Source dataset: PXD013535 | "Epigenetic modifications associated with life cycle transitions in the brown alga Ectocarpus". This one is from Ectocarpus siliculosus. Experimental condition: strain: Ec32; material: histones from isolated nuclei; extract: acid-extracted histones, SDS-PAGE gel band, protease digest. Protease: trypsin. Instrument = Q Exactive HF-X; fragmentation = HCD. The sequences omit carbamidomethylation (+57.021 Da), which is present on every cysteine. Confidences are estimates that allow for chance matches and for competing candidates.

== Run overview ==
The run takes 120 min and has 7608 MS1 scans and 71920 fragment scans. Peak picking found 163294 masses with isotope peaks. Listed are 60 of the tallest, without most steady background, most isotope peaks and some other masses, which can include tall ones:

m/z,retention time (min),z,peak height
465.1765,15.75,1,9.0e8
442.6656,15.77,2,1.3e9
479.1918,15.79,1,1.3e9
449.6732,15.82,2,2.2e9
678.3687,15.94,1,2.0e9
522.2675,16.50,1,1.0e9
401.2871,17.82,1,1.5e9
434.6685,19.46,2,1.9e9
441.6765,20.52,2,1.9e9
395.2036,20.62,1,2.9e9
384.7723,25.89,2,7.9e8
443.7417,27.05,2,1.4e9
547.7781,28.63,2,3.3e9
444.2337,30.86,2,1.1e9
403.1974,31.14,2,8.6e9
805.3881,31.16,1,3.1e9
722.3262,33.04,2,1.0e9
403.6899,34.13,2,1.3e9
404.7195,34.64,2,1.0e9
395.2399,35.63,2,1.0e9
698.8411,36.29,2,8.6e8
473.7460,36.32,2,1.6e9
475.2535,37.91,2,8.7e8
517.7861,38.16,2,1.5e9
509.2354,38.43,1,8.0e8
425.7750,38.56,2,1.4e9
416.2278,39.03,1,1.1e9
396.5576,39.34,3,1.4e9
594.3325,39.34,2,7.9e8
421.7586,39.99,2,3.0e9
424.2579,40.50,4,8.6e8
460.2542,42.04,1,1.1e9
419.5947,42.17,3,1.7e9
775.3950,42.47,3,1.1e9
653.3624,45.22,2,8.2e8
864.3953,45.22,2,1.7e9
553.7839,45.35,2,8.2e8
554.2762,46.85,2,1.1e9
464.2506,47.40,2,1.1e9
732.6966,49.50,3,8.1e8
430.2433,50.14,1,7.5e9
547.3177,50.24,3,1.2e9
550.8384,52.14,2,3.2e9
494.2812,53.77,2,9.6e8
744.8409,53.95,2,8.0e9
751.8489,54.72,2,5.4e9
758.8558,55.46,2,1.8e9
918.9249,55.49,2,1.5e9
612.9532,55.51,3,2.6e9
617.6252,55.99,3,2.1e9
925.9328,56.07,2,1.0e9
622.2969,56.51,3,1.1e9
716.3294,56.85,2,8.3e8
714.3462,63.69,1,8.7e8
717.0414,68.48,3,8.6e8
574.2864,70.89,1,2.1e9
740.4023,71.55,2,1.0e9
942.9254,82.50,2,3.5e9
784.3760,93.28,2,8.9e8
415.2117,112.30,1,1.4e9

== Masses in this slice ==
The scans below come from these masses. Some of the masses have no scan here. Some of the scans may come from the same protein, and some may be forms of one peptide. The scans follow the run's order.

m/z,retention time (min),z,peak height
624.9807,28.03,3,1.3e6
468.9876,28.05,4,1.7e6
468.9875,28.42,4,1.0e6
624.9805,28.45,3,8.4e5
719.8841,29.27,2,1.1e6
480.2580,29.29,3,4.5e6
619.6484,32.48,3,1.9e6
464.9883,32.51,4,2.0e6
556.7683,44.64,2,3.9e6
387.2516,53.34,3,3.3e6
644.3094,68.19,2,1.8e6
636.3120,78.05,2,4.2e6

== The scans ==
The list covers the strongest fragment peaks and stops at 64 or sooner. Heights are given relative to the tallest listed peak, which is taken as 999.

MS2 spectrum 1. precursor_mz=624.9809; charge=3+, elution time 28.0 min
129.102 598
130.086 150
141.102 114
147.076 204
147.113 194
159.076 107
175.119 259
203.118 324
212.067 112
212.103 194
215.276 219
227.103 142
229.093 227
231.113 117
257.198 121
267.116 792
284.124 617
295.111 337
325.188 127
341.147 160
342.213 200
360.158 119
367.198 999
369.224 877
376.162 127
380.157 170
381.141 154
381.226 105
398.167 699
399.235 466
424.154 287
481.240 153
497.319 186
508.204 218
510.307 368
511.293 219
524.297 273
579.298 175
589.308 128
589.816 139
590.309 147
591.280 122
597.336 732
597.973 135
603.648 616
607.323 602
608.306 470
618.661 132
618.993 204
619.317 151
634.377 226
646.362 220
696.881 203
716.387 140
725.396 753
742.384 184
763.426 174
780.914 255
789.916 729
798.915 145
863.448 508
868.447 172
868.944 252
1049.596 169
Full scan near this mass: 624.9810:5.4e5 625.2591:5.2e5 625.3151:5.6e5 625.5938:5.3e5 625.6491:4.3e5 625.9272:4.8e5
Explained peaks: 175.12 -> y1, 369.22 -> y3, 497.32 -> y4, 634.38 -> y5, 763.43 -> y6, 1049.60 -> y9, 589.82 -> y10^2+, 646.36 -> y11^2+, 696.88 -> y12^2+, 725.40 -> y13^2+, 789.92 -> y14^2+, 863.45 -> y15^2+, 295.11 -> b2, 424.15 -> b3, 716.39 -> y13-H2O^2+, 780.91 -> y14-H2O^2+, 231.11 -> b2-CH4SO, 360.16 -> b3-CH4SO, 267.12 -> a2, 603.65 -> parent-CH4SO^3+
Assignment: M[Oxidation]FEGTLESAKEHKPPR (0.99)

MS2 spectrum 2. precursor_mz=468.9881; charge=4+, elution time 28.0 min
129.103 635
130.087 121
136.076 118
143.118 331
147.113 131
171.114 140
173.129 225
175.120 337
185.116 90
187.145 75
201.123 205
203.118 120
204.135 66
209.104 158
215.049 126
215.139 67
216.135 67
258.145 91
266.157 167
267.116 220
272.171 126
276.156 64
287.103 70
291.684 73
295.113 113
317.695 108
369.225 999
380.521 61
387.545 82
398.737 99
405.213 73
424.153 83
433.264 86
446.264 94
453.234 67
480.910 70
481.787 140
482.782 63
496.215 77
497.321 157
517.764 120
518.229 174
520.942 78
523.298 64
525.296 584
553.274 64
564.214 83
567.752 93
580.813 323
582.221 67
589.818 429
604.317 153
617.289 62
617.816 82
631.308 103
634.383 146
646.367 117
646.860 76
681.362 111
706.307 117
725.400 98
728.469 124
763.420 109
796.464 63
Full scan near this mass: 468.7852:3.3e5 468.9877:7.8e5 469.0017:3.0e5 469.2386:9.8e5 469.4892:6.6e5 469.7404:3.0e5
Same neutral mass as scan 1, at another charge and at about the same time. The peaks in common include that scan's y1, y3, y4, y5, y6, y10^2+, y11^2+ and y13^2+.
Explained peaks: 175.12 -> y1, 272.17 -> y2, 369.23 -> y3, 185.12 -> y3^2+, 497.32 -> y4, 634.38 -> y5, 317.70 -> y5^2+, 763.42 -> y6, 446.26 -> y7^2+, 481.79 -> y8^2+, 525.30 -> y9^2+, 589.82 -> y10^2+, 646.37 -> y11^2+, 725.40 -> y13^2+, 295.11 -> b2, 424.15 -> b3, 582.22 -> b5, 580.81 -> y10-H2O^2+, 518.23 -> b5-CH4SO, 564.21 -> b5-H2O, 631.31 -> b6-CH4SO, 267.12 -> a2, 187.15 -> int(TL-CO), 215.14 -> int(TL), 258.15 -> int(KE), 523.30 -> int(KEHK)
Assignment: M[Oxidation]FEGTLESAKEHKPPR (0.99)

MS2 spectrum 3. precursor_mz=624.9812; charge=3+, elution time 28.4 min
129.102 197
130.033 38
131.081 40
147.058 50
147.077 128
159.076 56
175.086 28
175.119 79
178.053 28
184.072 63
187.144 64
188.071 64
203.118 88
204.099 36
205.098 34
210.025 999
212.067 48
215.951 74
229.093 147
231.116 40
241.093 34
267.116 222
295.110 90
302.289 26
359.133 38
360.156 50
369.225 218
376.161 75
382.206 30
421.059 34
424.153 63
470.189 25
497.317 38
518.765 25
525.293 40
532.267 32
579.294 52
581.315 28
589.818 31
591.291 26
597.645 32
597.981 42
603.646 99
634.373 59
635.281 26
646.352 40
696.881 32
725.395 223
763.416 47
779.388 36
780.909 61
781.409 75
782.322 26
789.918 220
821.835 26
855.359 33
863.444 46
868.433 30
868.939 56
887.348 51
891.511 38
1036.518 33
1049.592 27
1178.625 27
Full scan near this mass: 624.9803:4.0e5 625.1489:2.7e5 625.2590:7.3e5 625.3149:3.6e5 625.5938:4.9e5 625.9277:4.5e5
The same precursor as scan 1 and at about the same time. Recurring here: that scan's y6, y9, y10^2+, y11^2+, y12^2+, y13^2+, y14^2+ and y15^2+.
Explained peaks: 175.12 -> y1, 369.23 -> y3, 497.32 -> y4, 634.37 -> y5, 763.42 -> y6, 891.51 -> y7, 1049.59 -> y9, 525.29 -> y9^2+, 1178.63 -> y10, 589.82 -> y10^2+, 646.35 -> y11^2+, 696.88 -> y12^2+, 725.40 -> y13^2+, 789.92 -> y14^2+, 863.44 -> y15^2+, 295.11 -> b2, 424.15 -> b3, 581.32 -> y10-NH3^2+, 780.91 -> y14-H2O^2+, 781.41 -> y14-NH3^2+, 360.16 -> b3-CH4SO, 267.12 -> a2, 603.65 -> parent-CH4SO^3+
Assignment: M[Oxidation]FEGTLESAKEHKPPR (0.99)

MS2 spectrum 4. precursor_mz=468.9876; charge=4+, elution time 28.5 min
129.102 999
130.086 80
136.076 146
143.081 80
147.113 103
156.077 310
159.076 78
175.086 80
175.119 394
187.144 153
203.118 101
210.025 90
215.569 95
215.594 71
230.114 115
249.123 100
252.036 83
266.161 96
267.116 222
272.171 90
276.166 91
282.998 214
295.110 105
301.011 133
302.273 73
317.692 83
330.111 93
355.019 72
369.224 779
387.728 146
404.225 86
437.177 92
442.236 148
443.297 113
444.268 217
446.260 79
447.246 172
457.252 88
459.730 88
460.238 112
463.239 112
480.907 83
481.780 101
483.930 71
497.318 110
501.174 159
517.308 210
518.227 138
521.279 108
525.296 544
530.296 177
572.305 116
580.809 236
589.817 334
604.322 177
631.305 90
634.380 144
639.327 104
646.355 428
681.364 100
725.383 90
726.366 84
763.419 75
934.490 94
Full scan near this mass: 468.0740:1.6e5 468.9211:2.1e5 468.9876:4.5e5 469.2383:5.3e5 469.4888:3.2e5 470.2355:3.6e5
Same neutral mass as scan 1, in a different charge state and at about the same time. Shared peaks include that scan's y1, y3, y4, y5, y6, y10^2+, y11^2+ and y13^2+.
Explained peaks: 175.12 -> y1, 272.17 -> y2, 369.22 -> y3, 497.32 -> y4, 634.38 -> y5, 317.69 -> y5^2+, 763.42 -> y6, 446.26 -> y7^2+, 481.78 -> y8^2+, 525.30 -> y9^2+, 589.82 -> y10^2+, 646.36 -> y11^2+, 725.38 -> y13^2+, 483.93 -> y13^3+, 295.11 -> b2, 580.81 -> y10-H2O^2+, 518.23 -> b5-CH4SO, 631.31 -> b6-CH4SO, 267.12 -> a2
Assignment: M[Oxidation]FEGTLESAKEHKPPR (0.99)

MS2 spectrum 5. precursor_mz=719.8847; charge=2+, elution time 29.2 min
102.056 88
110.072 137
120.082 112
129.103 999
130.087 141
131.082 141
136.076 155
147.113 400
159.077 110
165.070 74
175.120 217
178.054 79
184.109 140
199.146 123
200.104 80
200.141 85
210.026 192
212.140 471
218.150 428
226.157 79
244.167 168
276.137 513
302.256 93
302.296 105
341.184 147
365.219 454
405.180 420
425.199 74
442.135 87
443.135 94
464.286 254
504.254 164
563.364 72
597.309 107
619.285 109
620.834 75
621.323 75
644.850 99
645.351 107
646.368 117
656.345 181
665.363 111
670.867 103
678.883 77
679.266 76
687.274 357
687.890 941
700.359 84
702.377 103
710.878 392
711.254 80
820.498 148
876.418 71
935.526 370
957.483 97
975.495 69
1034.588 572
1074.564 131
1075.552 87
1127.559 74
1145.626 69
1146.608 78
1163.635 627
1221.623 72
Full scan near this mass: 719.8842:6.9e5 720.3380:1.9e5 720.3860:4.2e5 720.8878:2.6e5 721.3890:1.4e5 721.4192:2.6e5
Explained peaks: 147.11 -> y1, 218.15 -> y2, 365.22 -> y3, 464.29 -> y4, 563.36 -> y5, 820.50 -> y7, 935.53 -> y8, 1034.59 -> y9, 1163.64 -> y10, 646.37 -> y11^2+, 276.14 -> b2, 405.18 -> b3, 504.25 -> b4, 619.29 -> b5, 876.42 -> b7, 975.50 -> b8, 1074.56 -> b9, 1221.62 -> b10, 129.10 -> y1-H2O, 130.09 -> y1-NH3, 200.14 -> y2-H2O, 1145.63 -> y10-H2O, 1146.61 -> y10-NH3, 212.14 -> b2-CH4SO, 341.18 -> b3-CH4SO, 957.48 -> b8-H2O, 687.89 -> parent-CH4SO^2+, 710.88 -> parent-H2O^2+, 199.15 -> int(VV), 102.06 -> E immonium, 120.08 -> F immonium
Assignment: M[Oxidation]KEVDEKVVFAK (0.99)

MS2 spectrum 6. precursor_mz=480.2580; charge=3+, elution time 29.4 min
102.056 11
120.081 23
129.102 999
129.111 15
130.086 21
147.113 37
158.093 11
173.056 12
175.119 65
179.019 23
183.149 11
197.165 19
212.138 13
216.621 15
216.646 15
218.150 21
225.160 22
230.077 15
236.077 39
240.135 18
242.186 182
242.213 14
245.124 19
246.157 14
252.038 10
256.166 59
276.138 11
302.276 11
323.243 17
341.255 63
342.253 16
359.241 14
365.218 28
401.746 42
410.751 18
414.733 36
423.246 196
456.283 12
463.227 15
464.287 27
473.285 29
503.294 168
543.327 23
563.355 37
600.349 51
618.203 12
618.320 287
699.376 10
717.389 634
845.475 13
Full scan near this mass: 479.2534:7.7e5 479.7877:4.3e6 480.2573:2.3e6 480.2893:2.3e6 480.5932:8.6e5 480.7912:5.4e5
Same neutral mass as scan 5, at another charge and at about the same time. The peaks in common include scan 5's b2, y1, y2, y3, y4 and y5.
Explained peaks: 147.11 -> y1, 218.15 -> y2, 365.22 -> y3, 464.29 -> y4, 563.36 -> y5, 410.75 -> y7^2+, 276.14 -> b2, 129.10 -> y1-H2O, 130.09 -> y1-NH3, 401.75 -> y7-H2O^2+, 212.14 -> b2-CH4SO, 102.06 -> E immonium, 120.08 -> F immonium
Assignment: M[Oxidation]KEVDEKVVFAK (0.90)
Likely also present: DGGEGPSLAR/2 at m/z 479.73, with 173.06 -> b2, 175.12 -> y1, 230.08 -> b3, 246.16 -> y2, 359.24 -> y3, 543.33 -> y5, 600.35 -> y6

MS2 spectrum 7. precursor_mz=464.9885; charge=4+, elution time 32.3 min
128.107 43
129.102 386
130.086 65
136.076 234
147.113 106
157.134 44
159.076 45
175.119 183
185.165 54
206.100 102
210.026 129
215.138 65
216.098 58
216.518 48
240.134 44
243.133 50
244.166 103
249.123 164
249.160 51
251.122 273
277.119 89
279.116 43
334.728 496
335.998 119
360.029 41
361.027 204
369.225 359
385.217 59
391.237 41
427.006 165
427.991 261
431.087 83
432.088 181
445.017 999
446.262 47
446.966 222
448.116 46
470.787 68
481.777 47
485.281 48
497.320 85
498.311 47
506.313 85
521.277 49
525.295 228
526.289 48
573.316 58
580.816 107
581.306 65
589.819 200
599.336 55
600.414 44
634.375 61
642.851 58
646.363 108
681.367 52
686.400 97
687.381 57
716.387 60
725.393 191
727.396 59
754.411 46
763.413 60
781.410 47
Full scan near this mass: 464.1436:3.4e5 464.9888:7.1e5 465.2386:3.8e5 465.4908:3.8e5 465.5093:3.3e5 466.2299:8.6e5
Compared with scan 1, this peptide measures about 16.00 Da lighter. The peaks in common include that scan's y1, y3, y4, y5, y6, y10^2+, y11^2+ and y13^2+. Moved by the same mass: scan 1's b2 to 279.12.
Explained peaks: 175.12 -> y1, 369.23 -> y3, 497.32 -> y4, 249.16 -> y4^2+, 634.38 -> y5, 763.41 -> y6, 446.26 -> y7^2+, 481.78 -> y8^2+, 525.30 -> y9^2+, 589.82 -> y10^2+, 646.36 -> y11^2+, 725.39 -> y13^2+, 279.12 -> b2, 580.82 -> y10-H2O^2+, 581.31 -> y10-NH3^2+, 716.39 -> y13-H2O^2+, 781.41 -> y14-NH3^2+, 251.12 -> a2
Assignment: MFEGTLESAKEHKPPR (0.99)

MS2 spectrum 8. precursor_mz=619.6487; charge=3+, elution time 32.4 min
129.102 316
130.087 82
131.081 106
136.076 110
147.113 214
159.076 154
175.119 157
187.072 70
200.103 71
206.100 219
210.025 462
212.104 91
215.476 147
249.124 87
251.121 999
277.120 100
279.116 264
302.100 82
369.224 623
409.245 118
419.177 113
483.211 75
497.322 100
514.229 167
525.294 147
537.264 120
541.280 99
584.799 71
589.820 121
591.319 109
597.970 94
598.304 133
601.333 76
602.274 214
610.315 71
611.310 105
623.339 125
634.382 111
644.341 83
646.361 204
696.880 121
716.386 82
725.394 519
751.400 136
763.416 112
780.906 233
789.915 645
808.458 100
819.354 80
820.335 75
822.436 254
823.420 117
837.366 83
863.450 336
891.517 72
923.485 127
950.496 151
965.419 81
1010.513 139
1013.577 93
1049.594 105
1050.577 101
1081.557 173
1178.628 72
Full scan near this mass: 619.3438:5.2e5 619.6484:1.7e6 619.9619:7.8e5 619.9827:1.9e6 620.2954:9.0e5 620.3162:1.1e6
Same neutral mass as scan 7, in a different charge state and at about the same time. The peaks in common include scan 7's y3, y4, y5, y6, y9^2+, y10^2+, y11^2+ and y13^2+.
Explained peaks: 175.12 -> y1, 369.22 -> y3, 497.32 -> y4, 634.38 -> y5, 763.42 -> y6, 891.52 -> y7, 1049.59 -> y9, 525.29 -> y9^2+, 1178.63 -> y10, 589.82 -> y10^2+, 646.36 -> y11^2+, 696.88 -> y12^2+, 725.39 -> y13^2+, 789.92 -> y14^2+, 863.45 -> y15^2+, 279.12 -> b2, 716.39 -> y13-H2O^2+, 780.91 -> y14-H2O^2+, 251.12 -> a2, 131.08 -> int(GT-CO), 159.08 -> int(GT), 187.07 -> int(EG), 249.12 -> int(FE-CO), 277.12 -> int(FE)
Assignment: MFEGTLESAKEHKPPR (0.99)
Likely also present: QHQAAADDAGAAQDVYVK/3 at m/z 619.96, with 147.11 -> y1, 409.25 -> y3, 623.34 -> y5, 751.40 -> y6, 822.44 -> y7, 950.50 -> y9

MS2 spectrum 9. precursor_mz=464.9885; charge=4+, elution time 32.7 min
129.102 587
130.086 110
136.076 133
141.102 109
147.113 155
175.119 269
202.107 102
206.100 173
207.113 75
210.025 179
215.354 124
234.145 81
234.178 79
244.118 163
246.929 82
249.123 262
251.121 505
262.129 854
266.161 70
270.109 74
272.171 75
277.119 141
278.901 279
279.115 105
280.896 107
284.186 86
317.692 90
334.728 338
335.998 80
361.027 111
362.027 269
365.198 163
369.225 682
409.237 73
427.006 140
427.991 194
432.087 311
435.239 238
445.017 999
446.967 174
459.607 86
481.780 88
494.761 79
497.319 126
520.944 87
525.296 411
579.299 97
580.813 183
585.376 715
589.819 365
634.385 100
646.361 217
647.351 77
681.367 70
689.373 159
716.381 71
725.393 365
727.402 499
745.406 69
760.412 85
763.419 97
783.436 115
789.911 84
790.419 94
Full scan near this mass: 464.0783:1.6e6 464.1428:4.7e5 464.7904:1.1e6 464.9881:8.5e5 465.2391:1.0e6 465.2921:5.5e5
Same precursor as scan 7 and at about the same time. Recurring here: scan 7's y4, y5, y6, y8^2+, y9^2+, y10^2+, y11^2+ and y13^2+.
Explained peaks: 175.12 -> y1, 272.17 -> y2, 369.23 -> y3, 497.32 -> y4, 634.39 -> y5, 317.69 -> y5^2+, 763.42 -> y6, 481.78 -> y8^2+, 525.30 -> y9^2+, 589.82 -> y10^2+, 646.36 -> y11^2+, 725.39 -> y13^2+, 789.91 -> y14^2+, 279.12 -> b2, 745.41 -> y6-H2O, 580.81 -> y10-H2O^2+, 716.38 -> y13-H2O^2+, 251.12 -> a2, 790.42 -> y14^2+ isotope
Assignment: MFEGTLESAKEHKPPR (0.99)

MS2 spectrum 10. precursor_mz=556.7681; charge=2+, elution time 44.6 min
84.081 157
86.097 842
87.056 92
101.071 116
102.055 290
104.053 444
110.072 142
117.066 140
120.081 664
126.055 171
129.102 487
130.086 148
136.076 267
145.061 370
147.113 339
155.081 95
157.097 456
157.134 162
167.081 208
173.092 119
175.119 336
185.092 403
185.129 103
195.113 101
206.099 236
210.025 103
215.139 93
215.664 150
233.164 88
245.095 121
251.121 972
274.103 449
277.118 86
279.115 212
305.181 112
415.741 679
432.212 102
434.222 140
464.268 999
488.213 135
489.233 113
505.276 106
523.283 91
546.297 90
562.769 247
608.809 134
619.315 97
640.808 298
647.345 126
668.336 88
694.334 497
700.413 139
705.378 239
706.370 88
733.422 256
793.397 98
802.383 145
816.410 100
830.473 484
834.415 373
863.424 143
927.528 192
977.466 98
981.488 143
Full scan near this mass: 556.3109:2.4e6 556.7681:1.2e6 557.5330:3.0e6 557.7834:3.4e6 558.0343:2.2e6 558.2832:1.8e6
Relative to scan 8, the neutral mass is about 744.40 Da lighter. Recurring here: that scan's b2. Moved by the same mass: that scan's y7 to 147.11 (y1 here), y10 to 434.22 (y4 here).
Explained peaks: 147.11 -> y1, 305.18 -> y3, 434.22 -> y4, 705.38 -> y7, 834.42 -> y8, 981.49 -> y9, 279.12 -> b2, 129.10 -> y1-H2O, 130.09 -> y1-NH3, 816.41 -> y8-H2O, 251.12 -> a2, 84.08 -> K-NH3 immonium, 86.10 -> L/I immonium, 102.06 -> E immonium, 104.05 -> M immonium, 120.08 -> F immonium
Assignment: MFEGTLESAK (0.99)
Likely also present: EAPIHASNVAIFNSETGKADR/4 at m/z 557.53, with 175.12 -> y1, 546.30 -> y5, 619.32 -> b6, 647.35 -> y6, 863.42 -> y8, 977.47 -> y9

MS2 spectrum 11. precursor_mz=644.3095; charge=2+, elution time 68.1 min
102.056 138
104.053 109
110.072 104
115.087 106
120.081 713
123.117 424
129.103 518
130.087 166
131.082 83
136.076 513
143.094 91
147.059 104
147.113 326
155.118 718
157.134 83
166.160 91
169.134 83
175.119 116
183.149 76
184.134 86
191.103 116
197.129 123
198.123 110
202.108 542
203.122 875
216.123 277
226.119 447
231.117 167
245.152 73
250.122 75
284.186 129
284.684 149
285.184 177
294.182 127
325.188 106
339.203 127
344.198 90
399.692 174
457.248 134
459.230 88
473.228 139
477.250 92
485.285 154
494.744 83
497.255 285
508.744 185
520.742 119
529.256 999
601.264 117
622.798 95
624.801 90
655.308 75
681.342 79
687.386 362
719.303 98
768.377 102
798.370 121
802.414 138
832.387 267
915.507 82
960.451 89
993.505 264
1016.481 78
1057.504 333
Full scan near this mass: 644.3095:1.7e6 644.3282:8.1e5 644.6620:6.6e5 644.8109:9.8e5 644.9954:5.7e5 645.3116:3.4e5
Explained peaks: 147.11 -> y1, 294.18 -> y2, 457.25 -> y3, 719.30 -> y5, 832.39 -> y6, 960.45 -> y7, 1057.50 -> y8, 529.26 -> y8^2+, 231.12 -> b2, 129.10 -> y1-H2O, 130.09 -> y1-NH3, 655.31 -> y5-CH4SO, 993.51 -> y8-CH4SO, 497.26 -> y8-CH4SO^2+, 520.74 -> y8-NH3^2+, 203.12 -> a2, 339.20 -> int(PQL), 601.26 -> int(PQLM[Oxidation]D), 104.05 -> M immonium, 120.08 -> F immonium, 136.08 -> Y immonium
Assignment: VMPQLM[Oxidation]DYFK (0.99)

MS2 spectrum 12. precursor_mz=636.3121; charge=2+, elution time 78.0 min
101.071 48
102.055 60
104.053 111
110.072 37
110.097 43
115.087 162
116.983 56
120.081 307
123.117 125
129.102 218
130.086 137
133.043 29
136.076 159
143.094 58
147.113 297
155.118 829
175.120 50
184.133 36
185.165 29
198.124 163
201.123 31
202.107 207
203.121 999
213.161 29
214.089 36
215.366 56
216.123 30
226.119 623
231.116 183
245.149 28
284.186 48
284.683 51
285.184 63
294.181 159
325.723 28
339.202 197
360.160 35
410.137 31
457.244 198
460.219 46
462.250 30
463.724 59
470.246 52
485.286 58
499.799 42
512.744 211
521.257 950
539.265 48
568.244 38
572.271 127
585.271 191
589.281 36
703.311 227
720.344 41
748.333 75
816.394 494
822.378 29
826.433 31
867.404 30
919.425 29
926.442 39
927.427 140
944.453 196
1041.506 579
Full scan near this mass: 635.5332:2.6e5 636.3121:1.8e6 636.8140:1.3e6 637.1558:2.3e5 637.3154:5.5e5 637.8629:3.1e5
Compared with scan 11, this peptide measures about 15.99 Da lighter. The peaks in common include that scan's b2, y1, y2 and y3. Shifted by that mass, divided by the ion's charge: scan 11's y5 to 703.31, y6 to 816.39, y7 to 944.45, y8 to 1041.51, y8^2+ to 521.26.
Explained peaks: 147.11 -> y1, 294.18 -> y2, 457.24 -> y3, 572.27 -> y4, 703.31 -> y5, 816.39 -> y6, 944.45 -> y7, 1041.51 -> y8, 521.26 -> y8^2+, 231.12 -> b2, 129.10 -> y1-H2O, 130.09 -> y1-NH3, 926.44 -> y7-H2O, 927.43 -> y7-NH3, 463.72 -> y7-H2O^2+, 512.74 -> y8-NH3^2+, 203.12 -> a2, 198.12 -> int(PQ-CO), 226.12 -> int(PQ), 339.20 -> int(PQL), 360.16 -> int(LMD), 410.14 -> int(MDY), 470.25 -> int(MPQL), 585.27 -> int(PQLMD), 748.33 -> int(PQLMDY), 101.07 -> Q immonium, 104.05 -> M immonium, 120.08 -> F immonium, 136.08 -> Y immonium
Assignment: VMPQLMDYFK (0.99)

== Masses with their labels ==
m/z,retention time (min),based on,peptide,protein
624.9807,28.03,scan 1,M[Oxidation]FEGTLESAKEHKPPR,Pdi5
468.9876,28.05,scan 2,M[Oxidation]FEGTLESAKEHKPPR,Pdi5
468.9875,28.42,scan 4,M[Oxidation]FEGTLESAKEHKPPR,Pdi5
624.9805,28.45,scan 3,M[Oxidation]FEGTLESAKEHKPPR,Pdi5
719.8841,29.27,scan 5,M[Oxidation]KEVDEKVVFAK,Pdi5
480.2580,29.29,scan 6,M[Oxidation]KEVDEKVVFAK,Pdi5
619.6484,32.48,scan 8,MFEGTLESAKEHKPPR,Pdi5
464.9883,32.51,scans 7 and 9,MFEGTLESAKEHKPPR,Pdi5
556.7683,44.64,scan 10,MFEGTLESAK,Pdi5
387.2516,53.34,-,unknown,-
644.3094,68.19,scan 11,VMPQLM[Oxidation]DYFK,Pdi5
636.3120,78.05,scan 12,VMPQLMDYFK,Pdi5

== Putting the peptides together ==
- Scans 1, 2, 3, 4, 5, 6, 7, 8, 9, 10, 11 and 12: 4 peptides of protein disulfide-isomerase (Pdi5, D8LG24). These scans cover residues 80-91 and 116-141 of its 294 residues.